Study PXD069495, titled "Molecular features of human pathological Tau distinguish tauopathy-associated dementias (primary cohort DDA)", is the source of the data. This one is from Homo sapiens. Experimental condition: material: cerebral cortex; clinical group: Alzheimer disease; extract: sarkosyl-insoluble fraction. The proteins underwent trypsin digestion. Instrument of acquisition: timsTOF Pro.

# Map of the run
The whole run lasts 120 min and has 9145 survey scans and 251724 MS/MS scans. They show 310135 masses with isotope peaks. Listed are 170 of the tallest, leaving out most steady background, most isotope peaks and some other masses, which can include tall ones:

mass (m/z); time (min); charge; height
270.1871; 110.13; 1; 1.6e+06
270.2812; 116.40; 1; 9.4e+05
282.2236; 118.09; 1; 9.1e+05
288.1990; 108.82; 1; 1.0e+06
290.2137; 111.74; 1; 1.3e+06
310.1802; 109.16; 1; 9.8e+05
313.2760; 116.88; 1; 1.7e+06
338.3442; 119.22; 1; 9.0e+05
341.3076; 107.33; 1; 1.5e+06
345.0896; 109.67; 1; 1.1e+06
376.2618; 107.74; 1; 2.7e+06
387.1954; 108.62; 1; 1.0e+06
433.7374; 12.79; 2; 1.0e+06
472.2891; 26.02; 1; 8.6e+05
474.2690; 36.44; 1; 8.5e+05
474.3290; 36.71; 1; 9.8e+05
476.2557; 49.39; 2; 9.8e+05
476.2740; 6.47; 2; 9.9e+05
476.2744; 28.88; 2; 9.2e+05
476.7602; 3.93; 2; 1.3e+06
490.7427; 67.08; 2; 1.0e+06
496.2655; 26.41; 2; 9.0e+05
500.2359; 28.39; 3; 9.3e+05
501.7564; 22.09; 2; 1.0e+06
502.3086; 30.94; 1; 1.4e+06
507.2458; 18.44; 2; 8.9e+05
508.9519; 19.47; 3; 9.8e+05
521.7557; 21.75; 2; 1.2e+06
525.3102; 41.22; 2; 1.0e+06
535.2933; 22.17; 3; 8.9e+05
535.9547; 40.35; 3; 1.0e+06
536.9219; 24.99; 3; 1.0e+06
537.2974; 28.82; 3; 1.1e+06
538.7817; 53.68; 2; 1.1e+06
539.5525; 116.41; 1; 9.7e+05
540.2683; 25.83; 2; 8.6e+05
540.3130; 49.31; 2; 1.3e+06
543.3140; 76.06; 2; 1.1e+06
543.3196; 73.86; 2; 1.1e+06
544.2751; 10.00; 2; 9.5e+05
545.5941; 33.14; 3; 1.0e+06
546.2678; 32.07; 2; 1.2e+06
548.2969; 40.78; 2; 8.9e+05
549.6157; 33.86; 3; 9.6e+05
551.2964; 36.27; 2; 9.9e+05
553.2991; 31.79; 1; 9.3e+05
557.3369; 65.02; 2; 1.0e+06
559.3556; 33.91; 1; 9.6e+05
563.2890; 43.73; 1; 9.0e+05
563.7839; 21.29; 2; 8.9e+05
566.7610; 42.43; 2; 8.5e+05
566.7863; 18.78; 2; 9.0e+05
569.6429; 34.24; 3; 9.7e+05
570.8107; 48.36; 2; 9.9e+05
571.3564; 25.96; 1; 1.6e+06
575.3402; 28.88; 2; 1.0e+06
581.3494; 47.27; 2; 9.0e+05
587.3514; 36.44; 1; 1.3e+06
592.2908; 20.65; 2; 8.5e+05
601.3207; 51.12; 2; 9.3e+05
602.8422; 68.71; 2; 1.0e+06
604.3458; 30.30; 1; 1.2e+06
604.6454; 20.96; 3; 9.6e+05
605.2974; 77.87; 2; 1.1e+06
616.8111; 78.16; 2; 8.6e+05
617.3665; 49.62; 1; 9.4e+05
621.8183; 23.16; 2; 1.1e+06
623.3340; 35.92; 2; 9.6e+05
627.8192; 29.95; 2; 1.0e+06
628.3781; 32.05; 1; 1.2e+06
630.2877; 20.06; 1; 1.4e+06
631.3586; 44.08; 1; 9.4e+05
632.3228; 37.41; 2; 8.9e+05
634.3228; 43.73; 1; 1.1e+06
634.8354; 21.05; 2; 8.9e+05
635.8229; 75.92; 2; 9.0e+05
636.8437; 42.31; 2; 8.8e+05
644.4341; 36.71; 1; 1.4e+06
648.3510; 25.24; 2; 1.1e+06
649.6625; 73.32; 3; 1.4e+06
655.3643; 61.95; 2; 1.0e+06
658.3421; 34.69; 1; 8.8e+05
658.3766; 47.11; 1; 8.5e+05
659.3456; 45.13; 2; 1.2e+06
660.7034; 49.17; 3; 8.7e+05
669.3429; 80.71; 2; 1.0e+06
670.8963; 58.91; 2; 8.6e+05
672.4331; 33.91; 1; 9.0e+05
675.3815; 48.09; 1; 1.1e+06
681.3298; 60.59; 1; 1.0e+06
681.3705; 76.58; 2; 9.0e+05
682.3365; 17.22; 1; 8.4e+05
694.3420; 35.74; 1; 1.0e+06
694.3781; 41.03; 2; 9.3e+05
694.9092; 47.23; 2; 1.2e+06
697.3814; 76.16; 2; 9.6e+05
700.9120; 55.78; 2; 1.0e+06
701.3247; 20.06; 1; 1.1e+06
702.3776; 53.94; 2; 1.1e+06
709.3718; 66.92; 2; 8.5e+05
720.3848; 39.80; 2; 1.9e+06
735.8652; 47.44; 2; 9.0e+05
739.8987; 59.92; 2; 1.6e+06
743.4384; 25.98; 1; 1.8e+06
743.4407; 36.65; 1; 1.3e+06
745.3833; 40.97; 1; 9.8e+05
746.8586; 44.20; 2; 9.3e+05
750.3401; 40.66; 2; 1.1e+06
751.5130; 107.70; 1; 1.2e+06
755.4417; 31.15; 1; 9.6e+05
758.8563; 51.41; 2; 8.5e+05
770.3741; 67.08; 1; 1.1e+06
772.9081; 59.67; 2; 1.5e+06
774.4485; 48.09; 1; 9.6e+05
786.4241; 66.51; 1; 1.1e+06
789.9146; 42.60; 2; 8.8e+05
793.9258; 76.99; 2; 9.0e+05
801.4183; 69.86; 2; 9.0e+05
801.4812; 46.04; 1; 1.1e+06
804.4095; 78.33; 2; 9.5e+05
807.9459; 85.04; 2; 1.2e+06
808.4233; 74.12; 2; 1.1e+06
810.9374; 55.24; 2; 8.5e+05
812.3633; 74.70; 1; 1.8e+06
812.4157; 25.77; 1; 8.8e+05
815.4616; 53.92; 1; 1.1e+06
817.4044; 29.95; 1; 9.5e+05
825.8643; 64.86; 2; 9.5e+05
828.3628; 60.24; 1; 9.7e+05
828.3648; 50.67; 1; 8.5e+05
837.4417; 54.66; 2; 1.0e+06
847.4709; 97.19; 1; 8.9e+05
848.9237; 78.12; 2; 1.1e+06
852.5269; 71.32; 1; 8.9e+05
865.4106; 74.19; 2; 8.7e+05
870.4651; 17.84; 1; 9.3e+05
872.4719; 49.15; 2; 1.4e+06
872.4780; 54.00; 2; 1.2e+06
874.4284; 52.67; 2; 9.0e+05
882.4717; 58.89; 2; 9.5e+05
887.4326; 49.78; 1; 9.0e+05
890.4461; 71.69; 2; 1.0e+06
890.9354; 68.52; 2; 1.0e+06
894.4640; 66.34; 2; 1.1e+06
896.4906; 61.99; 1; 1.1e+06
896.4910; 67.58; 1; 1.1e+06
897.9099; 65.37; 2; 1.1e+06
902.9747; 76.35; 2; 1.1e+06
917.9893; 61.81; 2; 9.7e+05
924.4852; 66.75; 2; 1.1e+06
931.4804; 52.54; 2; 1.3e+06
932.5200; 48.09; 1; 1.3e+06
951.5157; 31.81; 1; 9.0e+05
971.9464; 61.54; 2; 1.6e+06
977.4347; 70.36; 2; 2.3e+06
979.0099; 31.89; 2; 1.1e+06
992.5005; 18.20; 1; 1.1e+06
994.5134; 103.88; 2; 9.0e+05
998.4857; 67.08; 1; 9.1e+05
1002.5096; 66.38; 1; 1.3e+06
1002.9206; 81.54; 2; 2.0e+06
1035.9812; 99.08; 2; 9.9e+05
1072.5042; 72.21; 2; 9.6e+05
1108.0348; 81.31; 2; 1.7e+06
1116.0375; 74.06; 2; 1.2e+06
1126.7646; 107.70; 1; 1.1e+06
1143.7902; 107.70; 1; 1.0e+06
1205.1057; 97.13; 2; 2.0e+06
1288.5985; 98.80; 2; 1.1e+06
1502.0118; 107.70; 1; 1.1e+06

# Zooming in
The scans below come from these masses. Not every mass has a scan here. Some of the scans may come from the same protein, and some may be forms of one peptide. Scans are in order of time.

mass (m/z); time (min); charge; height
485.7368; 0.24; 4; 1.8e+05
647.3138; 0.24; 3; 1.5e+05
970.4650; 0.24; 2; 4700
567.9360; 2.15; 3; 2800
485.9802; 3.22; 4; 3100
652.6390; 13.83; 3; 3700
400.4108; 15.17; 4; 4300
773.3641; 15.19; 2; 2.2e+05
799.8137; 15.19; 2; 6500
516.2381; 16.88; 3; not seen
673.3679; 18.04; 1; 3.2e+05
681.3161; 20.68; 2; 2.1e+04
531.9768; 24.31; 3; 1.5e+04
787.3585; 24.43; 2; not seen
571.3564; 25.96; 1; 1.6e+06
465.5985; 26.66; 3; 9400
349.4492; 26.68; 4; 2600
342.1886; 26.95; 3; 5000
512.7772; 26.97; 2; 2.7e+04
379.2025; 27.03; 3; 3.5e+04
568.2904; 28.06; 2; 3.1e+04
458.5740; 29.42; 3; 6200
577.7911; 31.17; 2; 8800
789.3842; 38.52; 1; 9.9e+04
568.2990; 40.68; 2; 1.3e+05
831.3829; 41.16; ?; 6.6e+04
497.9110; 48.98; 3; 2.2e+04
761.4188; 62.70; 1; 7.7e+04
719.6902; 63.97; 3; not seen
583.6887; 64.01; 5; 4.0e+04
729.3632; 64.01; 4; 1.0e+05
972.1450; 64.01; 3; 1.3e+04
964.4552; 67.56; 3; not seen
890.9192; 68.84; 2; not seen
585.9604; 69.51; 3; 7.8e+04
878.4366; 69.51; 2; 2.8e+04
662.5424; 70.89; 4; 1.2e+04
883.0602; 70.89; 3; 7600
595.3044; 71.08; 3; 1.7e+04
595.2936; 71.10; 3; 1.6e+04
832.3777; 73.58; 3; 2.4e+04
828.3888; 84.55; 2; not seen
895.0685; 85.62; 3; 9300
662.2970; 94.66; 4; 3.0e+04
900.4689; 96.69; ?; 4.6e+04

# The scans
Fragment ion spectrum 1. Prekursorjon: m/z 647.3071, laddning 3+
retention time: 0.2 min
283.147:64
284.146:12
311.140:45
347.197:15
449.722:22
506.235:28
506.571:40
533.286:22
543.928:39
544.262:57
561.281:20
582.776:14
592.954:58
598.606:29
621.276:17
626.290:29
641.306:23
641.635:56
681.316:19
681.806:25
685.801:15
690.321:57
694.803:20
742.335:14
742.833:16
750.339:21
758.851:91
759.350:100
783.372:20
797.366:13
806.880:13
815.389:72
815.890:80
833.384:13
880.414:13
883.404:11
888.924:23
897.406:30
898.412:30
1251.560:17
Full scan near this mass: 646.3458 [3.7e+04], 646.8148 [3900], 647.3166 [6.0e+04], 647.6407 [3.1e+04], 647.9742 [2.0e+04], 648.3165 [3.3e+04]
Matched peaks: y3 (347.197); y7^2 (449.722); y9^2 (582.776); y10 (1251.560); y10^2 (626.290); y11^2 (690.321); y12^2 (758.851); y12^3 (506.235); y13^2 (815.389); y13^3 (543.928); y14^2 (888.924); y14^3 (592.954); b2 (311.140); b4 (561.281); b12^2 (797.366); b14^2 (897.406); y11-H2O^2 (681.316); y11-NH3^2 (681.806); y12-NH3^2 (750.339); y13-NH3^2 (806.880); b6-NH3 (759.350); a2 (283.147); a4 (533.286); precursor-H2O^3 (641.306); precursor-NH3^3 (641.635); y12^3 iso1 (506.571); y13^3 iso1 (544.262); y13^2 iso1 (815.890)
Call: YFLHQSHEEREHAEK
P(correct): 99%
Source protein: Ferritin heavy chain (FTH1, P02794)

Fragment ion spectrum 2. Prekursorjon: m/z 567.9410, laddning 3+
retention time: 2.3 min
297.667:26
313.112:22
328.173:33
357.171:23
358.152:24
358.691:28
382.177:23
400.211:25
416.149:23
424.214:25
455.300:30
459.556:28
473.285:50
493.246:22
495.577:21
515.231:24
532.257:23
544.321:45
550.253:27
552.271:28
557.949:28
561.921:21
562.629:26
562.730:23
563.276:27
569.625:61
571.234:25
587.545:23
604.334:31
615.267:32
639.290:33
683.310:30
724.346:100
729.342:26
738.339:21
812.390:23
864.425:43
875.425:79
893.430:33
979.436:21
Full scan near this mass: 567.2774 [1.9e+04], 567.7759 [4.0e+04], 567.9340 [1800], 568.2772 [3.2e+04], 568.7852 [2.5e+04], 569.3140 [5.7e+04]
Matched peaks: y4 (473.285); y5 (544.321); y8 (875.425); b8^2 (515.231); b10^2 (615.267); y9-H2O^2 (493.246); b9-NH3^2 (571.234)
Call: RQNYHQDSEAAINR
P(correct): 75%
Source protein: Ferritin heavy chain (FTH1, P02794), if the peptide is right

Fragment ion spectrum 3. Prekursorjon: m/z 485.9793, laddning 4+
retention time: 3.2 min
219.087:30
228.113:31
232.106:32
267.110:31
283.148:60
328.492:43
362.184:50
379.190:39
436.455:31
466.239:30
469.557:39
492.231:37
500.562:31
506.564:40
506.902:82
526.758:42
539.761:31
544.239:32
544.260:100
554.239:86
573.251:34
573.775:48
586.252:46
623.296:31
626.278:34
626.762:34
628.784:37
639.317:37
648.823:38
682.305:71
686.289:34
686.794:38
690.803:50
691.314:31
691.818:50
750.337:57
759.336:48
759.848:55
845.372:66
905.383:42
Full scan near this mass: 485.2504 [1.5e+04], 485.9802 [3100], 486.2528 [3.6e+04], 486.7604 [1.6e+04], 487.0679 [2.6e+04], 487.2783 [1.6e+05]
Matched peaks: y10^2 (626.278); y11^2 (690.803); y12^2 (759.336); y12^3 (506.564); y13^3 (544.260); y4-H2O (466.239); y9-H2O^2 (573.775); y11-NH3^2 (682.305); y12-H2O^2 (750.337); a2 (283.148)
Call: YFLHQ[Deamidated]SHEEREHAEK
P(correct): 50%
Source protein: Ferritin heavy chain (FTH1, P02794), if the peptide is right

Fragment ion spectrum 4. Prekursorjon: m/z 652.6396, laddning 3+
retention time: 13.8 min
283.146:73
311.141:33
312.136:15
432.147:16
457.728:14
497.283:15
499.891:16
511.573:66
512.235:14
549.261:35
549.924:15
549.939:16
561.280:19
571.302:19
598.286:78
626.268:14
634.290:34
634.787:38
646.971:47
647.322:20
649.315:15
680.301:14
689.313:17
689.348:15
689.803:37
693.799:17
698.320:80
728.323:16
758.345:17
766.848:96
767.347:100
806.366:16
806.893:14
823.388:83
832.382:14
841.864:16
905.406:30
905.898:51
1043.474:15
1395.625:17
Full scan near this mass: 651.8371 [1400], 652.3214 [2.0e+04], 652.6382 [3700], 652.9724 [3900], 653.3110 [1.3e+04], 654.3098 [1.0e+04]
Relative to scan 1, the neutral mass is about 16.00 Da heavier. The peaks in common include scan 1's b2 and b4. Shifted by that mass, divided by the ion's charge: that scan's b14^2 to 905.406, y7^2 to 457.728, y10^2 to 634.290, y11^2 to 698.320, y12^2 to 766.848.
Matched peaks: y7^2 (457.728); y8 (1043.474); y10^2 (634.290); y11 (1395.625); y11^2 (698.320); y12^2 (766.848); y13^2 (823.388); y13^3 (549.261); y14^3 (598.286); b2 (311.141); b4 (561.280); b5 (689.348); b14^2 (905.406); y11-H2O^2 (689.313); y11-NH3^2 (689.803); y12-NH3^2 (758.345); b13-NH3^2 (832.382); a2 (283.146); precursor-NH3^3 (646.971); y10^2 iso1 (634.787); y12^2 iso1 (767.347)
Call: YFLHQSHEEREH[Oxidation]AEK
P(correct): 60%
Source protein: Ferritin heavy chain (FTH1, P02794), if the peptide is right

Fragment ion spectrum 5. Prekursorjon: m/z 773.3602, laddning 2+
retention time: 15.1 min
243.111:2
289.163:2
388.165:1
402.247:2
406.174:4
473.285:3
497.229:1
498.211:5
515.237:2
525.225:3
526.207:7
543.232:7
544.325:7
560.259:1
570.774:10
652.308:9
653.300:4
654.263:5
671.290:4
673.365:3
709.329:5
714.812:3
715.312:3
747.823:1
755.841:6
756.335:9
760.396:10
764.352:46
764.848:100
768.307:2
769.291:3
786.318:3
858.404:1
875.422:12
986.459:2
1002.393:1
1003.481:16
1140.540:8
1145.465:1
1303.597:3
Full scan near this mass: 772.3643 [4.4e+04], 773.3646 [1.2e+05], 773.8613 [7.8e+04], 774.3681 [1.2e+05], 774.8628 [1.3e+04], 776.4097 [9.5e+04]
Matched peaks: y2 (289.163); y3 (402.247); y4 (473.285); y5 (544.325); y6 (673.365); y7 (760.396); y8 (875.422); y9 (1003.481); y10 (1140.540); y10^2 (570.774); y11 (1303.597); y11^2 (652.308); y12^2 (709.329); b2 (243.111); b3 (406.174); b4 (543.232); b5 (671.290); b6 (786.318); b8 (1002.393); y8-NH3 (858.404); y9-NH3 (986.459); b3-H2O (388.165); b4-H2O (525.225); b4-NH3 (526.207); b5-NH3 (654.263); b6-H2O (768.307); b6-NH3 (769.291); a4 (515.237); precursor-H2O^2 (764.352); precursor-NH3^2 (764.848)
Call: QNYHQDSEAAINR
P(correct): 99%
Source protein: Ferritin heavy chain (FTH1, P02794)

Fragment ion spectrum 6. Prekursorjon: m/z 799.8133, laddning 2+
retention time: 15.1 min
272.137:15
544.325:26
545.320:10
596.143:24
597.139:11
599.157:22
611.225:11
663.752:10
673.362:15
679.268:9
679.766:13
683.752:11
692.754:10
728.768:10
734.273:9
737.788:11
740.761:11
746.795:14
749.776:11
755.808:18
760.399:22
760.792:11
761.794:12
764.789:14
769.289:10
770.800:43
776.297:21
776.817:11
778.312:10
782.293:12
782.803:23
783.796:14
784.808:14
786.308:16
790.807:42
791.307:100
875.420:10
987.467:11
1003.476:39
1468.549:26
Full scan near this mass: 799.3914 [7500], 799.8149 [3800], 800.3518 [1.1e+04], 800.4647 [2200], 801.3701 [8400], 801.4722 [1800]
Matched peaks: no assignments
Call: unidentified

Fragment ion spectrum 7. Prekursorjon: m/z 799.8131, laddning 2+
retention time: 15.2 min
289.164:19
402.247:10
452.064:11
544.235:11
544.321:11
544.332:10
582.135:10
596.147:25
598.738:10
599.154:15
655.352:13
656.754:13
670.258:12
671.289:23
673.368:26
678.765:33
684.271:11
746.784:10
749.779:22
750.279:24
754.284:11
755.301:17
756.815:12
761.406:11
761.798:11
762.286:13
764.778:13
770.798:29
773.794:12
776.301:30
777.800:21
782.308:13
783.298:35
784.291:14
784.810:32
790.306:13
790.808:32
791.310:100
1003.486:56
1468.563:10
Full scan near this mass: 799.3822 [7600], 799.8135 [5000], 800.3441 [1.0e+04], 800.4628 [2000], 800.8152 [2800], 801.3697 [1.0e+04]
Against scan 5, this peptide measures about 52.91 Da heavier. The peaks in common include that scan's b5, y2, y3, y5 and y6. Shifted by that mass, divided by the ion's charge: that scan's y11^2 to 678.765.
Matched peaks: y2 (289.164); y3 (402.247); y5 (544.321); y6 (673.368); y11^2 (678.765); b5 (671.289); y6-H2O (655.352); y11-NH3^2 (670.258); precursor-H2O^2 (790.808); precursor-NH3^2 (791.310)
Call: QNYHQDSEAAINR + an iron(III) ion in place of three protons (+52.911 Da) (site open)
P(correct): 90%
Source protein: Ferritin heavy chain (FTH1, P02794)

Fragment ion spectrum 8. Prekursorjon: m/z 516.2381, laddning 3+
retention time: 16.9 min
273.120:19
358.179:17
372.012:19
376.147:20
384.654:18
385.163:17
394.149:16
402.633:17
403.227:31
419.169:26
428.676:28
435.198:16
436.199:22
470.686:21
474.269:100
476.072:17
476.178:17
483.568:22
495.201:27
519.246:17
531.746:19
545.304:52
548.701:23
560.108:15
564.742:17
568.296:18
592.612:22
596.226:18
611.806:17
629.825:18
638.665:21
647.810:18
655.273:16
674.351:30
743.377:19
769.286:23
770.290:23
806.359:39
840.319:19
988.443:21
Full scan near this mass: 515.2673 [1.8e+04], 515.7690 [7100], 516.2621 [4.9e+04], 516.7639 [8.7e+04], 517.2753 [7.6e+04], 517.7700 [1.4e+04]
Relative to scan 5, this peptide measures about 0.99 Da heavier. Shifted by that mass: that scan's y3 to 403.227, y4 to 474.269, y5 to 545.304, y6 to 674.351.
Matched peaks: y3 (403.227); y4 (474.269); y5 (545.304); y6 (674.351); y2-NH3 (273.120); y7-H2O (743.377); b6-NH3 (769.286); b6-H2O^2 (384.654)
Call: QNYHQDSEAAIN[Deamidated]R
P(correct): 70%
Source protein: Ferritin heavy chain (FTH1, P02794), if the peptide is right

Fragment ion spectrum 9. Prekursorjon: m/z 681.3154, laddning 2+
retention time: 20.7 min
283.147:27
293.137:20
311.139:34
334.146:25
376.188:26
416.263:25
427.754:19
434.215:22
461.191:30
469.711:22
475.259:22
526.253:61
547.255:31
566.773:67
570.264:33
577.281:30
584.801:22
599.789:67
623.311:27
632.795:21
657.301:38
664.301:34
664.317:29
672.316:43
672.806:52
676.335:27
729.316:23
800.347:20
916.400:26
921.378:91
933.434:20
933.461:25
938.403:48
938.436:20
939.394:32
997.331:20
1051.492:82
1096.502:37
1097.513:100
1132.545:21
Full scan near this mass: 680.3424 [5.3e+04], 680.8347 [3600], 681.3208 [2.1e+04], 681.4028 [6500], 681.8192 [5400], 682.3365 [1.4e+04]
Relative to scan 1, this peptide measures about 578.28 Da lighter. Recurring here: that scan's b2. Shifted by that mass, divided by the ion's charge: that scan's y12^2 to 469.711 (y7^2 here), y13^2 to 526.253 (y8^2 here), y14^2 to 599.789 (y9^2 here).
Matched peaks: y4 (570.264); y5 (657.301); y7 (938.403); y7^2 (469.711); y8 (1051.492); y8^2 (526.253); y9^2 (599.789); b2 (311.139); b4 (577.281); y7-NH3 (921.378); y7-NH3^2 (461.191); a2 (283.147); precursor-H2O^2 (672.316); precursor-NH3^2 (672.806)
Call: YFLH[Oxidation]QSHEER
P(correct): 90%
Source protein: Ferritin heavy chain (FTH1, P02794)

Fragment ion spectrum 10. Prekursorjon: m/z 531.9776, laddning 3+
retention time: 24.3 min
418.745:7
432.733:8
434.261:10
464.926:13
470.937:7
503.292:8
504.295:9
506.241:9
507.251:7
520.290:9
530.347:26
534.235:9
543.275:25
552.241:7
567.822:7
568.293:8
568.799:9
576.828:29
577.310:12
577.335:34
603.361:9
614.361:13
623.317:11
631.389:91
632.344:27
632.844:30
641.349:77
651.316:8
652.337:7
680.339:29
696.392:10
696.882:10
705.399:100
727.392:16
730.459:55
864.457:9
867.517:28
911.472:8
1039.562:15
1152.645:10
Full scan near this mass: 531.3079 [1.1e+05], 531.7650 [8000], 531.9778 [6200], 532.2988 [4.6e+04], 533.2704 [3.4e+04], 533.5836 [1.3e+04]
Matched peaks: y4 (530.347); y5 (631.389); y6 (730.459); y7 (867.517); y7^2 (434.261); y9 (1039.562); y9^2 (520.290); y10 (1152.645); y10^2 (576.828); y11^2 (641.349); y12^2 (705.399); b7 (727.392); b8 (864.457); b8^2 (432.733); y5-NH3 (614.361); y10-H2O^2 (567.822); y11-H2O^2 (632.344); y11-NH3^2 (632.844); y12-H2O^2 (696.392); y12-NH3^2 (696.882); y10^2 iso1 (577.335)
Call: AIKELGDHVTNLRK
P(correct): 99%
Source protein: Ferritin heavy chain (FTH1, P02794)

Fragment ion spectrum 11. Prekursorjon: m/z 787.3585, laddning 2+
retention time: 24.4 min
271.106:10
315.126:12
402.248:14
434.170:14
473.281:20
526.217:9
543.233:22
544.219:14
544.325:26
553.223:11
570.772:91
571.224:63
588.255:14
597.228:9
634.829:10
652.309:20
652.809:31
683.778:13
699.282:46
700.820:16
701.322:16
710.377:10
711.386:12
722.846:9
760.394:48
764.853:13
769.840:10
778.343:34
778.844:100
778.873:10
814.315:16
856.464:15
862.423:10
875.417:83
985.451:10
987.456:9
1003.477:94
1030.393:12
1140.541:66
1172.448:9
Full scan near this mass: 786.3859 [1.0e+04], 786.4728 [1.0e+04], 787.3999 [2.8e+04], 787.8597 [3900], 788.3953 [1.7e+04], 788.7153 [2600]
Against scan 5, the neutral mass is about 28.00 Da heavier. The peaks in common include that scan's y4, y5, y7, y8, y9, y10, y10^2 and y11^2. Shifted by that mass: scan 5's b2 to 271.106, b3 to 434.170, b4 to 571.224, b5 to 699.282, b6 to 814.315.
Matched peaks: y3 (402.248); y4 (473.281); y5 (544.325); y7 (760.394); y8 (875.417); y9 (1003.477); y10 (1140.541); y10^2 (570.772); y11^2 (652.309); b2 (271.106); b3 (434.170); b4 (571.224); b5 (699.282); b6 (814.315); b8 (1030.393); b10 (1172.448); y9-H2O (985.451); y12-NH3^2 (700.820); b4-H2O (553.223); a4 (543.233); precursor-H2O^2 (778.343); precursor-NH3^2 (778.844); int. YHQD (544.219); y11^2 iso1 (652.809); y12-NH3^2 iso1 (701.322)
Call: [Formyl]-QNYHQDSEAAINR
P(correct): 90%
Source protein: Ferritin heavy chain (FTH1, P02794)

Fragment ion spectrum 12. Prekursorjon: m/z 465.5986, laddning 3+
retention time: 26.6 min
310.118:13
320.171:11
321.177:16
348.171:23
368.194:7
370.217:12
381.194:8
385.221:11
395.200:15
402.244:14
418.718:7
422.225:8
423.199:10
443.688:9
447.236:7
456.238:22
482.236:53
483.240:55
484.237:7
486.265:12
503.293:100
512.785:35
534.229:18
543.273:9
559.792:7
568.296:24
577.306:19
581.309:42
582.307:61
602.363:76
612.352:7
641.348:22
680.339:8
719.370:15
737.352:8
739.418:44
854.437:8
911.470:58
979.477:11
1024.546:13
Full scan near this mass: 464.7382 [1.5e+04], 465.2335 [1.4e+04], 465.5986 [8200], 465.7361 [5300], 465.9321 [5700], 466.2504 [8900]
Matched peaks: y3 (402.244); y4 (503.293); y5 (602.363); y6 (739.418); y6^2 (370.217); y7 (854.437); y8 (911.470); y8^2 (456.238); y9 (1024.546); y9^2 (512.785); y10^2 (577.306); y11^2 (641.348); y3-NH3 (385.221); y4-NH3 (486.265); y7-H2O^2 (418.718); y8-H2O^2 (447.236); y10-H2O^2 (568.296); b6-NH3^2 (320.171); int. LGDH (423.199)
Call: IKELGDHVTNLR
P(correct): 99%
Source protein: Ferritin heavy chain (FTH1, P02794)

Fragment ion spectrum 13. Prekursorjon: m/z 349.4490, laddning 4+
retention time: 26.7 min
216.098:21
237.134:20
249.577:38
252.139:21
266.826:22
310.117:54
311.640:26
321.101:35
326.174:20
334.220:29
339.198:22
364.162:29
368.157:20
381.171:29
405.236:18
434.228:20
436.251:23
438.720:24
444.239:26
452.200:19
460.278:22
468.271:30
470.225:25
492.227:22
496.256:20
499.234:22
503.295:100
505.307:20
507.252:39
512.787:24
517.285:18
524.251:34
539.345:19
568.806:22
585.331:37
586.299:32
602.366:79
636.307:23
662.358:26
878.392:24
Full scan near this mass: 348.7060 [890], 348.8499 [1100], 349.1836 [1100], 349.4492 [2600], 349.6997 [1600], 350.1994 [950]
Matched peaks: y4 (503.295); y5 (602.366); y9^2 (512.787); y5-NH3 (585.331); int. GDH (310.117)
Call: IKELGDHVTNLR
P(correct): 40%
Source protein: Ferritin heavy chain (FTH1, P02794), if the peptide is right

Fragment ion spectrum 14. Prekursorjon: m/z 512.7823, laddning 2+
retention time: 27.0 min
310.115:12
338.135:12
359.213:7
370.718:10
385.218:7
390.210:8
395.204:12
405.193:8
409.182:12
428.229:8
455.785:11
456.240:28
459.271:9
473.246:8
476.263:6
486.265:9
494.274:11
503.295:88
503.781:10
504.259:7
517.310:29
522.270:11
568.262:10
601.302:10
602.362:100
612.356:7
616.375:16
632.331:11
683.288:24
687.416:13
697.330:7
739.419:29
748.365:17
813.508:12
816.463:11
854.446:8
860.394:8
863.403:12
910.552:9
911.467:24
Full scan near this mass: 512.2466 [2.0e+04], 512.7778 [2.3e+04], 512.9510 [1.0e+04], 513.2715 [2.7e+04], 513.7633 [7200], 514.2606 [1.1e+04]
Against scan 12, the neutral mass is about 370.22 Da lighter. Shared peaks include that scan's y4, y5, y6, y7, y8 and y8^2.
Matched peaks: y4 (503.295); y5 (602.362); y6 (739.419); y7 (854.446); y8 (911.467); y8^2 (456.240); b5 (522.270); y3-NH3 (385.218); y4-NH3 (486.265); b4-H2O (405.193); a5 (494.274); precursor-H2O^2 (503.781); int. GDH (310.115); int. GDHV (409.182)
Call: LGDHVTNLR
P(correct): 99%
Source protein: Ferritin heavy chain (FTH1, P02794)

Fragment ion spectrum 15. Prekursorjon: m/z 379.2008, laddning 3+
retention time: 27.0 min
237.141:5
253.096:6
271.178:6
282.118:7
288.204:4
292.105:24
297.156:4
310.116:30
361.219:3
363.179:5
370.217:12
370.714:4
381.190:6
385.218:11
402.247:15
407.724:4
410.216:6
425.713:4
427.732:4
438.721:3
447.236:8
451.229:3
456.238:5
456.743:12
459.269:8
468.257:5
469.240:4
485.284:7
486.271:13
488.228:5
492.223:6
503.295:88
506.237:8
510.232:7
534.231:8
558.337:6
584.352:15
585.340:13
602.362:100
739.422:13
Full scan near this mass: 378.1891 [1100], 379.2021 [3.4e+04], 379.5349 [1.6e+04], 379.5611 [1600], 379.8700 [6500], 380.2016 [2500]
Relative to scan 14, the neutral mass is about 111.03 Da heavier. Shared peaks include that scan's y4, y5, y6 and y8^2.
Matched peaks: y2 (288.204); y3 (402.247); y4 (503.295); y5 (602.362); y6 (739.422); y6^2 (370.217); y7^2 (427.732); y8^2 (456.238); b5 (534.231); y2-NH3 (271.178); y3-NH3 (385.218); y4-H2O (485.284); y4-NH3 (486.271); y5-H2O (584.352); y5-NH3 (585.340); y8-H2O^2 (447.236); a5 (506.237); int. GDH (310.116)
Call: [Glu->pyro-Glu]-ELGDHVTNLR
P(correct): 70%
Source protein: Ferritin heavy chain (FTH1, P02794), if the peptide is right

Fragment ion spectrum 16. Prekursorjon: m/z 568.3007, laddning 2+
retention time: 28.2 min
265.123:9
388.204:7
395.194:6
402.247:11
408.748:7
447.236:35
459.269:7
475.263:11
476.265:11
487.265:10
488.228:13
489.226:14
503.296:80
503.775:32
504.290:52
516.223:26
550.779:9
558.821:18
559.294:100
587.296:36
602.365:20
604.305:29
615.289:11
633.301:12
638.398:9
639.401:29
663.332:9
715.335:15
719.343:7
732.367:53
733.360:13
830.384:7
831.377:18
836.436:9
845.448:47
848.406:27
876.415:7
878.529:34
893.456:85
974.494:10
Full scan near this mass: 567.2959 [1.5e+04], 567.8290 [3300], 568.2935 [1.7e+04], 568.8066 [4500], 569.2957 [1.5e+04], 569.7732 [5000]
Against scan 14, the neutral mass is about 111.04 Da heavier. Recurring here: scan 14's y4 and y5. Shifted by that mass: scan 14's b5 to 633.301 (b6 here).
Matched peaks: y3 (402.247); y4 (503.296); y5 (602.365); y7 (836.436); y8 (893.456); y8^2 (447.236); y9^2 (503.775); b6 (633.301); b8 (848.406); y8-NH3 (876.415); b5-H2O (516.223); b6-H2O (615.289); b8-H2O (830.384); b8-NH3 (831.377); precursor-H2O^2 (559.294)
Call: ELGD[Dehydrated]HVTNLR
P(correct): 85%
Source protein: Ferritin heavy chain (FTH1, P02794)

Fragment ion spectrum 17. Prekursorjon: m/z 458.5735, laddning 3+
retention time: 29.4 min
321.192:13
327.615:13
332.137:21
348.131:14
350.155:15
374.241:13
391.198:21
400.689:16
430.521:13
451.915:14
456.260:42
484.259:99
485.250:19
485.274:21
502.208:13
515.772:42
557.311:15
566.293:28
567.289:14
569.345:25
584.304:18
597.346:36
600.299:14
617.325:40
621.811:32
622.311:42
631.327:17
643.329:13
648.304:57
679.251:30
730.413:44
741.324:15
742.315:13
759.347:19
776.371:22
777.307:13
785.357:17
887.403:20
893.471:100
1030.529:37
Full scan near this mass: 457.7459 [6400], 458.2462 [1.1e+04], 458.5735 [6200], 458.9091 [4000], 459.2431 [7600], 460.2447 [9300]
Matched peaks: y3 (374.241); y5 (617.325); y6 (730.413); y7 (893.471); y8 (1030.529); y8^2 (515.772); y9^2 (566.293); y4-H2O (485.274); y5-NH3 (600.299); y10-H2O^2 (621.811); y10-NH3^2 (622.311); int. YLN (391.198)
Call: IETHYLNEQVK
P(correct): 99%
Source protein: Ferritin heavy chain (FTH1, P02794)

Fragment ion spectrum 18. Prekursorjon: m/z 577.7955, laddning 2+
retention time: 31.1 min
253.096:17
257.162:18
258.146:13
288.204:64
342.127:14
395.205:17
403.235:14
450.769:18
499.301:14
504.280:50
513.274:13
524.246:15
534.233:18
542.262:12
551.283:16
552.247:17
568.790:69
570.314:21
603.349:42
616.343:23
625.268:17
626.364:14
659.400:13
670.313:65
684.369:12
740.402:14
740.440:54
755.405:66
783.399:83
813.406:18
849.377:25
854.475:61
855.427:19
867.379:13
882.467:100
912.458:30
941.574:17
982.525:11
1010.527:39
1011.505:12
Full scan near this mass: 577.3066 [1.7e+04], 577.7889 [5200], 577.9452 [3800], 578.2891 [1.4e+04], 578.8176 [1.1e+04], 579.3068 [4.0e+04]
Relative to scan 16, this peptide measures about 18.99 Da heavier. Moved by the same mass, divided by the ion's charge: that scan's b8 to 867.379, y7 to 855.427, y8 to 912.458, y9^2 to 513.274.
Matched peaks: y2 (288.204); y3 (403.235); y4 (504.280); y5 (603.349); y6 (740.402); y7 (855.427); y8 (912.458); y9^2 (513.274); b5 (552.247); b8 (867.379); b5-H2O (534.233); b8-H2O (849.377); a5 (524.246); precursor-H2O^2 (568.790)
Call: ELGDHVTN[Deamidated]LR
P(correct): 99%
Source protein: Ferritin heavy chain (FTH1, P02794)

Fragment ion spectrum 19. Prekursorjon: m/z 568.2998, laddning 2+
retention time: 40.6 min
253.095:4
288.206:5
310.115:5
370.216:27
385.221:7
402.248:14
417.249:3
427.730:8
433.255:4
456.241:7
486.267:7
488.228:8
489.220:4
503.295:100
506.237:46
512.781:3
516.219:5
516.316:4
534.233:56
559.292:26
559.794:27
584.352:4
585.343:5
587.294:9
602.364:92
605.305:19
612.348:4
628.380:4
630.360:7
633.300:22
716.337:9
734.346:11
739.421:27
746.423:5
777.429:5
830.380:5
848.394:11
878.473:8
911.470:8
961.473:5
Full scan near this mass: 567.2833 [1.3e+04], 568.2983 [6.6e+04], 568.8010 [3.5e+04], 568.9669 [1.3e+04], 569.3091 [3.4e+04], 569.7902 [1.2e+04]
Same precursor as scan 16, but 12 min later. A modification may sit on another residue here, which would move the fragments between the two sites. Shared peaks include that scan's b6, b8, y3, y4 and y5.
Matched peaks: y2 (288.206); y3 (402.248); y4 (503.295); y5 (602.364); y6 (739.421); y6^2 (370.216); y7^2 (427.730); y8 (911.470); y8^2 (456.241); y9^2 (512.781); b5 (534.233); b6 (633.300); b7 (734.346); b8 (848.394); b9 (961.473); y3-NH3 (385.221); y4-NH3 (486.267); y5-H2O (584.352); y5-NH3 (585.343); b5-H2O (516.219); b7-H2O (716.337); b8-H2O (830.380); a5 (506.237); a6 (605.305); precursor-H2O^2 (559.292); int. DH (253.095); int. GDH (310.115); precursor-H2O^2 iso1 (559.794)
Call: [Glu->pyro-Glu]-ELGDHVTNLR
P(correct): 85%
Source protein: Ferritin heavy chain (FTH1, P02794)

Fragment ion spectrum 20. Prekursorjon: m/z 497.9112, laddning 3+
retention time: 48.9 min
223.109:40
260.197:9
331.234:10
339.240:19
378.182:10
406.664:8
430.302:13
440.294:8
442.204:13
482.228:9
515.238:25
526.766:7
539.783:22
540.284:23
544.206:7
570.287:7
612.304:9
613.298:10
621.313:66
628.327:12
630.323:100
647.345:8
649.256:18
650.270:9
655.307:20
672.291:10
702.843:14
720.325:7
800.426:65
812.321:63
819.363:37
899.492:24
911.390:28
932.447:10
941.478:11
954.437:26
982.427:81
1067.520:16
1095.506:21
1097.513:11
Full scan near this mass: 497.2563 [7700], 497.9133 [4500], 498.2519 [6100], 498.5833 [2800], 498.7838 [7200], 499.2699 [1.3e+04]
Matched peaks: y2 (260.197); y3 (331.234); y4 (430.302); y9^2 (539.783); y10^2 (621.313); y11^2 (702.843); y10-H2O^2 (612.304); a2 (223.109); y9^2 iso1 (540.284)
Call: SYYFDRDDVALK
P(correct): 99%
Source protein: Ferritin heavy chain (FTH1, P02794)

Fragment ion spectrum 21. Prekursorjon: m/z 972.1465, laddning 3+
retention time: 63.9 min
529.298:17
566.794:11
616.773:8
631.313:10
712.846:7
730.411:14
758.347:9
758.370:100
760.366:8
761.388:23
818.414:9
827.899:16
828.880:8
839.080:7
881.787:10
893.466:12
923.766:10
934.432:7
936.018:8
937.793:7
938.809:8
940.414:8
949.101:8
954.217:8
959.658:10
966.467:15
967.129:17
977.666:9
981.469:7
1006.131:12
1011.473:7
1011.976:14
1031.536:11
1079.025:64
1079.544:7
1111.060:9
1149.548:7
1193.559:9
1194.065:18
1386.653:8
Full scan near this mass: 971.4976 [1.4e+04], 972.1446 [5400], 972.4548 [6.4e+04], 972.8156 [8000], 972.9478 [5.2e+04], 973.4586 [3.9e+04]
Matched peaks: y6 (730.411); y7 (893.466); y17^2 (1079.025); y19^2 (1193.559); b5 (529.298); b7 (758.370); b14^2 (827.899); b17^2 (1011.473); b19^2 (1149.548); b16-NH3^2 (934.432); precursor-NH3^3 (966.467); b17^2 iso1 (1011.976); y19^2 iso1 (1194.065)
Call: LATDKNDPHLC[Propionamide]DFIETHYLNEQVK
P(correct): 90%
Source protein: Ferritin heavy chain (FTH1, P02794)

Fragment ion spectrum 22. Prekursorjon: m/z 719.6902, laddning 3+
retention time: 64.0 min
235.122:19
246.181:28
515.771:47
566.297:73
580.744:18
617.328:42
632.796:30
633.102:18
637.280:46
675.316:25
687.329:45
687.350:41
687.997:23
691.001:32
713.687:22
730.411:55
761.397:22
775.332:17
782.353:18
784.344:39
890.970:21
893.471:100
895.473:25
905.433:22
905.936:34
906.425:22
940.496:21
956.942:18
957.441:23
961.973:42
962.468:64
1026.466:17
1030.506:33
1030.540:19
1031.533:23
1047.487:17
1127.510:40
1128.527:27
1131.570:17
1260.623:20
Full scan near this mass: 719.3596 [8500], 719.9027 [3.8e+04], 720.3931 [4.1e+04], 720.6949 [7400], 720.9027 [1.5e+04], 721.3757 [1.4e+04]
Compared with scan 21, the neutral mass is about 757.37 Da lighter. The peaks in common include scan 21's y6 and y7. Moved by the same mass, divided by the ion's charge: that scan's b17^2 to 632.796 (b10^2 here).
Matched peaks: y2 (246.181); y5 (617.328); y6 (730.411); y7 (893.471); y8 (1030.540); y8^2 (515.771); y9 (1131.570); y9^2 (566.297); y10 (1260.623); y11^2 (687.350); y14^2 (905.433); y15^2 (961.973); y16^2 (1030.506); b2 (235.122); b5 (637.280); b6 (784.344); b8 (1026.466); b9 (1127.510); b10^2 (632.796); precursor-H2O^3 (713.687); y14^2 iso1 (905.936); y15^2 iso1 (962.468)
Call: PHLC[Propionamide]DFIETHYLNEQVK
P(correct): 99%
Source protein: Ferritin heavy chain (FTH1, P02794)

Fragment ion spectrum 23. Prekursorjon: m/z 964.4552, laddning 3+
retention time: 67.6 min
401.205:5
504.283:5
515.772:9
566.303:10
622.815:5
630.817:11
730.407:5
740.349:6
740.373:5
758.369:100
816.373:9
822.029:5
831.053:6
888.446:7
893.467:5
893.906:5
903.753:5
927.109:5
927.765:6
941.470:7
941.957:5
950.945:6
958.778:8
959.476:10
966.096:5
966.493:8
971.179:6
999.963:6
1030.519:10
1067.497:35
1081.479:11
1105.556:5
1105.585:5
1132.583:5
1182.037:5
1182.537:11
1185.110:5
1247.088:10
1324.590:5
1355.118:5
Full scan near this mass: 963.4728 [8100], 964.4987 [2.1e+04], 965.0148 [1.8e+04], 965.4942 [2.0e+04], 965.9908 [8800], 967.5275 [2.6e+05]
Matched peaks: y6 (730.407); y7 (893.467); y8 (1030.519); y8^2 (515.772); y9^2 (566.303); y10^2 (630.817); y14^2 (893.906); y17^2 (1067.497); y19^2 (1182.037); b4 (401.205); b7 (758.369); b10 (1105.556); b14^2 (816.373); b17^2 (999.963); b18^2 (1081.479); b7-H2O (740.349); precursor-NH3^3 (958.778); y19^2 iso1 (1182.537)
Call: LATDKNDPHLC[Trioxidation]DFIETHYLNEQVK
P(correct): 35%
Source protein: Ferritin heavy chain (FTH1, P02794), if the peptide is right

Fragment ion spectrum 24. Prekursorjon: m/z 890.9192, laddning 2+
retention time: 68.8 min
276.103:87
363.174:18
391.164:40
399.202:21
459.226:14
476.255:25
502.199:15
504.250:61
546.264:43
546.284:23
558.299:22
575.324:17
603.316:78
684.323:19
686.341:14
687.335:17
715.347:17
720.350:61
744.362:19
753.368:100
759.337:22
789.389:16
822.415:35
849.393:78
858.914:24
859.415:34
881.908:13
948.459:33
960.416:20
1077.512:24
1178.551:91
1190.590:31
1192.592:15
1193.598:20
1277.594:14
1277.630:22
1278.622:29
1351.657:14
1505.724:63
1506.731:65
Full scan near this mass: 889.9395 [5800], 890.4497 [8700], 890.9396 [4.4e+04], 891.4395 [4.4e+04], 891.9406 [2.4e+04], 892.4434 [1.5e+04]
Matched peaks: y3 (399.202); y4 (546.264); y6 (822.415); y10 (1192.592); y13 (1505.724); y13^2 (753.368); b3 (276.103); b5 (502.199); b8 (759.337); y13-H2O^2 (744.362); precursor-CH4SO^2 (858.914); precursor-H2O^2 (881.908); precursor-CH4SO^2 iso1 (859.415); y10 iso1 (1193.598); y13 iso1 (1506.731)
Call: M[Oxidation]GAPESGLAEYLFDKH
P(correct): 90%
Source protein: Ferritin heavy chain (FTH1, P02794)

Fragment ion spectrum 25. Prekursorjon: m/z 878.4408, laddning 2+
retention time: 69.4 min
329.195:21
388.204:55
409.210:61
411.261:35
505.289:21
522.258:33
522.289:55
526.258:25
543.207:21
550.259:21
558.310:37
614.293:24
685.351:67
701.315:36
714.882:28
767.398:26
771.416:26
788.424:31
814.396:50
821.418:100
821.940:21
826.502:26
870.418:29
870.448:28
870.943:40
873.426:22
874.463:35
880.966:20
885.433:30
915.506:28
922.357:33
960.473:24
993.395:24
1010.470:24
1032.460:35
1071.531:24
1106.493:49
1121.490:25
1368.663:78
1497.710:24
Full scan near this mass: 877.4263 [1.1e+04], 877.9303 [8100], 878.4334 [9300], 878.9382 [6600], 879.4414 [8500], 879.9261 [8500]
Matched peaks: y3 (409.210); y4 (522.289); y5 (685.351); y6 (814.396); y7 (885.433); y12 (1368.663); b4 (388.204); b6 (614.293); b7 (701.315)
Call: KMGAPESGLAEYLFDK
P(correct): 99%
Source protein: Ferritin heavy chain (FTH1, P02794)

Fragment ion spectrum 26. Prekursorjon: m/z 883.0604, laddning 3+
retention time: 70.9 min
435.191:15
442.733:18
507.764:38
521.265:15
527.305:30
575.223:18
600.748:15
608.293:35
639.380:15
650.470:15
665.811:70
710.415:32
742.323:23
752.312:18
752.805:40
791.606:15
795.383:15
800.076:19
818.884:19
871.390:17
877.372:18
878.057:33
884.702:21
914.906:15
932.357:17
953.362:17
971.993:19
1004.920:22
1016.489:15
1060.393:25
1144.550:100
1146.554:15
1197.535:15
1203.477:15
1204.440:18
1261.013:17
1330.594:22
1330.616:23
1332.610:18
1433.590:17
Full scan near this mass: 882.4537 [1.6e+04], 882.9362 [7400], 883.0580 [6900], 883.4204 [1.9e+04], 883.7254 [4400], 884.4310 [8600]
Matched peaks: y5 (639.380); y6 (710.415); y7^2 (442.733); y9 (1144.550); y10^2 (608.293); y11 (1330.616); y11^2 (665.811); b8 (1060.393); b10 (1204.440); b13^2 (752.312); precursor-NH3^3 (877.372)
Call: KPDC[Propionamide]DDWESGLN[Deamidated]AMEC[Propionamide]ALHLEK
P(correct): 75%
Runners-up: KPDC[Propionamide]DDWESGLNAMEC[Propionamide]ALHLEK selected as M+1, probability 10%
Source protein: Ferritin heavy chain (FTH1, P02794)

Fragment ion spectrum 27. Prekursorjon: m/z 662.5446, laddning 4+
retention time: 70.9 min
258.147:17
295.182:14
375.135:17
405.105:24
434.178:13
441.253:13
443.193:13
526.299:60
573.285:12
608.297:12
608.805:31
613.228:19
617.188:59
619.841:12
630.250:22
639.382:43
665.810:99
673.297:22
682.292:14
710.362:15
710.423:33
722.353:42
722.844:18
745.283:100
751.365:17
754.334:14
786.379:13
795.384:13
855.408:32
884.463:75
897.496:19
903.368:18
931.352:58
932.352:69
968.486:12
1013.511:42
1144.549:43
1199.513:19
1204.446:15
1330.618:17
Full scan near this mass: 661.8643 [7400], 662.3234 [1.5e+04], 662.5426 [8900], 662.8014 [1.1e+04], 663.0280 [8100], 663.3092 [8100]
Matched peaks: y4 (526.299); y5 (639.382); y6 (710.423); y7 (884.463); y8 (1013.511); y9 (1144.549); y10^2 (608.297); y11 (1330.618); y11^2 (665.810); y12^2 (722.353); y17^3 (673.297); b5 (630.250); b6 (745.283); b7 (931.352); b10 (1204.446); y2-H2O (258.147); b5-NH3 (613.228); a7 (903.368); int. EC[Propionamide]A (375.135); int. DC[Propionamide]D (405.105); int. PDC[Propionamide]DD (617.188)
Call: KPDC[Propionamide]DDWESGLN[Deamidated]AMEC[Propionamide]ALHLEK
P(correct): 99%
Source protein: Ferritin heavy chain (FTH1, P02794)

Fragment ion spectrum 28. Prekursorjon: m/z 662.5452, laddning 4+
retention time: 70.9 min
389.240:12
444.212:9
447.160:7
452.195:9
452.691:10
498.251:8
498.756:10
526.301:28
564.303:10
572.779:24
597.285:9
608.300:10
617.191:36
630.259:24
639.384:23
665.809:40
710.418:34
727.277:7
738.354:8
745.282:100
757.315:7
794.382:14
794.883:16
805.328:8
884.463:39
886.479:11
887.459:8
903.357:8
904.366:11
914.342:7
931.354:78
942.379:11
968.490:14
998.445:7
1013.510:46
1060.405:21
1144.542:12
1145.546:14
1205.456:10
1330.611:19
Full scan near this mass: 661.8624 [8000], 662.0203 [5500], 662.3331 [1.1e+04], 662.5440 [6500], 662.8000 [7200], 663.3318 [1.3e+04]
The same precursor as scan 27 and at about the same time. Shared peaks include scan 27's y5, y6, y7, y8, y9, y10^2, y11 and y11^2.
Matched peaks: y3 (389.240); y4 (526.301); y5 (639.384); y6 (710.418); y7 (884.463); y8 (1013.510); y9 (1144.542); y9^2 (572.779); y10^2 (608.300); y11 (1330.611); y11^2 (665.809); y11^3 (444.212); y14^2 (794.382); b5 (630.259); b6 (745.282); b7 (931.354); b8 (1060.405); y8-H2O^2 (498.251); b6-H2O (727.277); b7-NH3 (914.342); int. PDC[Propionamide]DD (617.191); y8-H2O^2 iso1 (498.756); y14^2 iso1 (794.883); y9 iso1 (1145.546)
Call: KPDC[Propionamide]DDWESGLN[Deamidated]AMEC[Propionamide]ALHLEK
P(correct): 99%
Source protein: Ferritin heavy chain (FTH1, P02794)

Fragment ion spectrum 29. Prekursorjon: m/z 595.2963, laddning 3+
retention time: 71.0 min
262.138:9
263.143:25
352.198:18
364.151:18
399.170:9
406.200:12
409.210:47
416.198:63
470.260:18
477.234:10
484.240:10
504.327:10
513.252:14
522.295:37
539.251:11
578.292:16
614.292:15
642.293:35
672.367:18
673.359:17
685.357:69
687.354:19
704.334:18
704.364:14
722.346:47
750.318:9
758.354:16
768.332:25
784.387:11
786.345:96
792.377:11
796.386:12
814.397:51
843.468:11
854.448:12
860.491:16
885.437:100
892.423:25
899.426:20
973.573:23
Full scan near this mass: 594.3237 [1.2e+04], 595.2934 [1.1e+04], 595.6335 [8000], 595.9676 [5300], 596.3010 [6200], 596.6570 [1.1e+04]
Relative to scan 25, this peptide measures about 28.00 Da heavier. Shared peaks include scan 25's y3, y4, y5, y6 and y7. Moved by the same mass: scan 25's b4 to 416.198, b6 to 642.293.
Matched peaks: y2 (262.138); y3 (409.210); y4 (522.295); y5 (685.357); y6 (814.397); y7 (885.437); b4 (416.198); b5 (513.252); b6 (642.293); b8 (786.345); b9 (899.426); y6-H2O (796.386); b4-NH3 (399.170); b8-H2O (768.332); a8 (758.354); int. AEY (364.151); int. EYL (406.200); int. LAEY (477.234); int. PESGL (484.240); int. YLFD (539.251)
Call: [Formyl]-KMGAPESGLAEYLFDK
P(correct): 85%
Source protein: Ferritin heavy chain (FTH1, P02794)

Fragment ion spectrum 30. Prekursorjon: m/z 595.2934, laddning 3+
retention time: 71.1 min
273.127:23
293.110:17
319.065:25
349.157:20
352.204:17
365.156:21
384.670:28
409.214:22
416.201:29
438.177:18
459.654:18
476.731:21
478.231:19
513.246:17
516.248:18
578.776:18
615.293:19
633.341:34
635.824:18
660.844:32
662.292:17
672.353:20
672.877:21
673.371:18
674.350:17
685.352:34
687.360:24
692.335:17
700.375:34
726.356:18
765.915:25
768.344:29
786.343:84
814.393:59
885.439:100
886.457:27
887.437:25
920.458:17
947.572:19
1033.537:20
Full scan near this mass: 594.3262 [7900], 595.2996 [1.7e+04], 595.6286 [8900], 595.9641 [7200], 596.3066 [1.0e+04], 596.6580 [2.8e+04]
Matched peaks: y3 (409.214); y5 (685.352); y6 (814.393); y7 (885.439); b4 (416.201); b5 (513.246); b8 (786.343); b8-H2O (768.344); b8-H2O^2 (384.670); b10-H2O^2 (476.731)
Call: [Formyl]-KMGAPESGLAEYLFDK
P(correct): 25%
Runners-up: K[Formyl]MGAPESGLAEYLFDK, probability 10%
Source protein: Ferritin heavy chain (FTH1, P02794), if the peptide is right

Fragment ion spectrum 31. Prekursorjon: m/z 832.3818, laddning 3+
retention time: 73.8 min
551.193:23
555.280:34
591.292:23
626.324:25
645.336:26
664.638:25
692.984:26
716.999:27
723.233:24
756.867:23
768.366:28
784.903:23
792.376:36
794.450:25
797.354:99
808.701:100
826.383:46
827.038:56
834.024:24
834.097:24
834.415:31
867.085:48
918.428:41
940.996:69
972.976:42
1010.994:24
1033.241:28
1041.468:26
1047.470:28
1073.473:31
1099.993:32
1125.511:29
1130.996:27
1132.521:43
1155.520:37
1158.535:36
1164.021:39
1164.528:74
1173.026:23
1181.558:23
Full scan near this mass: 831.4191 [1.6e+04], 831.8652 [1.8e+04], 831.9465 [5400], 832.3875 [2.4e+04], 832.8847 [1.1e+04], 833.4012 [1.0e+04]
Matched peaks: y5 (551.193); y7 (723.233); y21^2 (1164.021); y22^3 (808.701); b6 (555.280); b7 (626.324); b9 (918.428); b18^2 (972.976); y19-NH3^2 (1047.470); y21-NH3^2 (1155.520); precursor-H2O^3 (826.383); y21^2 iso1 (1164.528)
Call: APESGLAEYLFDKHTLGDSDNES
P(correct): 80%
Source protein: Ferritin heavy chain (FTH1, P02794), if the peptide is right

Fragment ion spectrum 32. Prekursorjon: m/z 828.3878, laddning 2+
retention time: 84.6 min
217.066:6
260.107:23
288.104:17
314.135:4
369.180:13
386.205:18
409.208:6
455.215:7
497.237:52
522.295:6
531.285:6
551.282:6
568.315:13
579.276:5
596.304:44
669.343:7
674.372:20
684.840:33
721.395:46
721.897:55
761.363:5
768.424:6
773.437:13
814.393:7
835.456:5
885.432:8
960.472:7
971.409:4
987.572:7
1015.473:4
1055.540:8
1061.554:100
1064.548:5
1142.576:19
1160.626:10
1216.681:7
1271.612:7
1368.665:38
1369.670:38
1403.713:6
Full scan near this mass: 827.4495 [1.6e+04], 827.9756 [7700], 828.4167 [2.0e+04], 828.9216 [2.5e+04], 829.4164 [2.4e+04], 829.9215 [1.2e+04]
Relative to scan 29, this peptide measures about 128.11 Da lighter. Shared peaks include that scan's y3, y4, y6 and y7.
Matched peaks: y3 (409.208); y4 (522.295); y6 (814.393); y7 (885.432); y9 (1055.540); y10 (1142.576); y11 (1271.612); y12 (1368.665); y12^2 (684.840); b2 (217.066); b3 (288.104); b10 (971.409); a3 (260.107); int. PES (314.135); y12 iso1 (1369.670)
Call: [Formyl]-MGAPESGLAEYLFDK
P(correct): 85%
Source protein: Ferritin heavy chain (FTH1, P02794)

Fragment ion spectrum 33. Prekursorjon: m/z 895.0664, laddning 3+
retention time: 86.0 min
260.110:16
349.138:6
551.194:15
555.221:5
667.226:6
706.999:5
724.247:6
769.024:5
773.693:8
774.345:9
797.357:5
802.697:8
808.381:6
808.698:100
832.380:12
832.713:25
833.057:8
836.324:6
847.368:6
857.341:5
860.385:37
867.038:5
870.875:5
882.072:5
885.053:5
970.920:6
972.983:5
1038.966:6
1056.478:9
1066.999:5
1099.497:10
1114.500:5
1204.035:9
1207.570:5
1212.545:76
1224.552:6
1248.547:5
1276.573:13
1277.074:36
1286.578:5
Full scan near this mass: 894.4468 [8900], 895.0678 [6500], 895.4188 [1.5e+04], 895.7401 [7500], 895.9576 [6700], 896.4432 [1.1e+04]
Matched peaks: y3 (349.138); y5 (551.194); y8 (836.324); y17^2 (970.920); y20^2 (1099.497); y22^2 (1212.545); y22^3 (808.698); y23^3 (832.380); y24^2 (1276.573); b3 (260.110); b20^2 (1066.999); y22-NH3^2 (1204.035); b6-H2O (555.221); y23^3 iso1 (832.713); y24^2 iso1 (1277.074)
Call: MGAPESGLAEYLFDKHTLGDSDNES
P(correct): 90%
Source protein: Ferritin heavy chain (FTH1, P02794)

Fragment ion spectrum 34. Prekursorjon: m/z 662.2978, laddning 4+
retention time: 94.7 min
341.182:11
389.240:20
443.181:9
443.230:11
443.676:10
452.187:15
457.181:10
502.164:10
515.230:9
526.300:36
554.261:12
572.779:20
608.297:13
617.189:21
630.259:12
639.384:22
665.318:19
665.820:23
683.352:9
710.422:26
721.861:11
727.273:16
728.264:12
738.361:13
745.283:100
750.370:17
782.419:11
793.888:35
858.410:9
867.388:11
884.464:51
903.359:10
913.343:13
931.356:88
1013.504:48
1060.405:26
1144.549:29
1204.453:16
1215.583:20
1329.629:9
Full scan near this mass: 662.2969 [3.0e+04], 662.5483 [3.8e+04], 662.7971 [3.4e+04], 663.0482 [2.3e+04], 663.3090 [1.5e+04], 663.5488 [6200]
Against scan 27, the neutral mass is about 0.99 Da lighter. Recurring here: scan 27's b10, y4, y5, y6, y7, y8, y9 and y10^2. Moved by the same mass, divided by the ion's charge: that scan's y11 to 1329.629, y11^2 to 665.318, y12^2 to 721.861.
Matched peaks: y3 (389.240); y4 (526.300); y5 (639.384); y6 (710.422); y7 (884.464); y8 (1013.504); y9 (1144.549); y9^2 (572.779); y10 (1215.583); y10^2 (608.297); y11 (1329.629); y11^2 (665.318); y12^2 (721.861); y13^2 (750.370); y14^2 (793.888); y15^2 (858.410); b3 (341.182); b4 (515.230); b5 (630.259); b6 (745.283); b7 (931.356); b8 (1060.405); b10 (1204.453); b6-H2O (727.273); b7-H2O (913.343); b7-H2O^2 (457.181); int. PDC[Propionamide]D (502.164); int. PDC[Propionamide]DD (617.189); y11^2 iso1 (665.820)
Call: KPDC[Propionamide]DDWESGLNAMEC[Propionamide]ALHLEK
P(correct): 99%
Source protein: Ferritin heavy chain (FTH1, P02794)

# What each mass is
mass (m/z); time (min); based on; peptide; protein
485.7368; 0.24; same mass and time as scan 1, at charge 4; YFLHQSHEEREHAEK; FTH1
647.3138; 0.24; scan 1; YFLHQSHEEREHAEK; FTH1
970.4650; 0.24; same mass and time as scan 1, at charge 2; YFLHQSHEEREHAEK; FTH1
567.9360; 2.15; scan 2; RQNYHQDSEAAINR (uncertain); FTH1, if the peptide is right
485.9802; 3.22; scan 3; YFLHQ[Deamidated]SHEEREHAEK (only a guess); FTH1, if the peptide is right
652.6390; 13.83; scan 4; YFLHQSHEEREH[Oxidation]AEK (uncertain); FTH1, if the peptide is right
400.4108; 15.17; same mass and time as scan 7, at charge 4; QNYHQDSEAAINR with an iron(III) ion in place of three protons (+52.911 Da) (unlocalised); FTH1
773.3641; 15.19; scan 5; QNYHQDSEAAINR; FTH1
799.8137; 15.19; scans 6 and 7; QNYHQDSEAAINR and an iron(III) ion in place of three protons (+52.911 Da), position not fixed by the fragments; FTH1
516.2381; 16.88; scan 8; QNYHQDSEAAIN[Deamidated]R (uncertain); FTH1, if the peptide is right
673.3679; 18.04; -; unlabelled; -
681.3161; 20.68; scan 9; YFLH[Oxidation]QSHEER; FTH1
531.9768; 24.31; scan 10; AIKELGDHVTNLRK; FTH1
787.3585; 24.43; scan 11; [Formyl]-QNYHQDSEAAINR; FTH1
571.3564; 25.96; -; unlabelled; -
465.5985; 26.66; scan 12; IKELGDHVTNLR; FTH1
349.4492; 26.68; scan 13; IKELGDHVTNLR (only a guess); FTH1, if the peptide is right
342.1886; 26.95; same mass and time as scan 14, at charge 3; LGDHVTNLR; FTH1
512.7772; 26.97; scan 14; LGDHVTNLR; FTH1
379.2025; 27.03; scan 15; [Glu->pyro-Glu]-ELGDHVTNLR (uncertain); FTH1, if the peptide is right
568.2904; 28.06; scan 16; ELGD[Dehydrated]HVTNLR; FTH1
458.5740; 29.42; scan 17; IETHYLNEQVK; FTH1
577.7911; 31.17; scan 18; ELGDHVTN[Deamidated]LR; FTH1
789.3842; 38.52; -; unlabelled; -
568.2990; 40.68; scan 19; [Glu->pyro-Glu]-ELGDHVTNLR; FTH1
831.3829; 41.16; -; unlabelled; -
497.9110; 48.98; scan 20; SYYFDRDDVALK; FTH1
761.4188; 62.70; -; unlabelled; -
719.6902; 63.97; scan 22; PHLC[Propionamide]DFIETHYLNEQVK; FTH1
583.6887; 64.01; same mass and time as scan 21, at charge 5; LATDKNDPHLC[Propionamide]DFIETHYLNEQVK; FTH1
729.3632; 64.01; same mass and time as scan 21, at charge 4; LATDKNDPHLC[Propionamide]DFIETHYLNEQVK; FTH1
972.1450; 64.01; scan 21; LATDKNDPHLC[Propionamide]DFIETHYLNEQVK; FTH1
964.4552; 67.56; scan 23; LATDKNDPHLC[Trioxidation]DFIETHYLNEQVK (only a guess); FTH1, if the peptide is right
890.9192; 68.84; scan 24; M[Oxidation]GAPESGLAEYLFDKH; FTH1
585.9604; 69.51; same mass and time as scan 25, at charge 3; KMGAPESGLAEYLFDK; FTH1
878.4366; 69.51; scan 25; KMGAPESGLAEYLFDK; FTH1
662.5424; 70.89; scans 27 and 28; KPDC[Propionamide]DDWESGLN[Deamidated]AMEC[Propionamide]ALHLEK; FTH1
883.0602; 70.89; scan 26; KPDC[Propionamide]DDWESGLN[Deamidated]AMEC[Propionamide]ALHLEK (uncertain); FTH1
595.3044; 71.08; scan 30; [Formyl]-KMGAPESGLAEYLFDK (only a guess); FTH1, if the peptide is right
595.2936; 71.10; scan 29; [Formyl]-KMGAPESGLAEYLFDK; FTH1
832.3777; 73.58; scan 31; APESGLAEYLFDKHTLGDSDNES (uncertain); FTH1, if the peptide is right
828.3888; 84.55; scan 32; [Formyl]-MGAPESGLAEYLFDK; FTH1
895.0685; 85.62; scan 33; MGAPESGLAEYLFDKHTLGDSDNES; FTH1
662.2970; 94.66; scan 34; KPDC[Propionamide]DDWESGLNAMEC[Propionamide]ALHLEK; FTH1
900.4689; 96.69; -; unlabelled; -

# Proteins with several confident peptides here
- Scans 1, 5, 7, 9, 10, 11, 12, 14, 16, 17, 18, 19, 20, 21, 22, 24, 25, 26, 27, 28, 29, 32, 33 and 34: 16 peptides of Ferritin heavy chain (FTH1, P02794). These scans cover residues 11-23, 39-50, 55-69, 88-109 and 121-183 of its 183 residues. Scans 2, 3, 4, 8, 13, 15, 23, 30 and 31 may belong here too.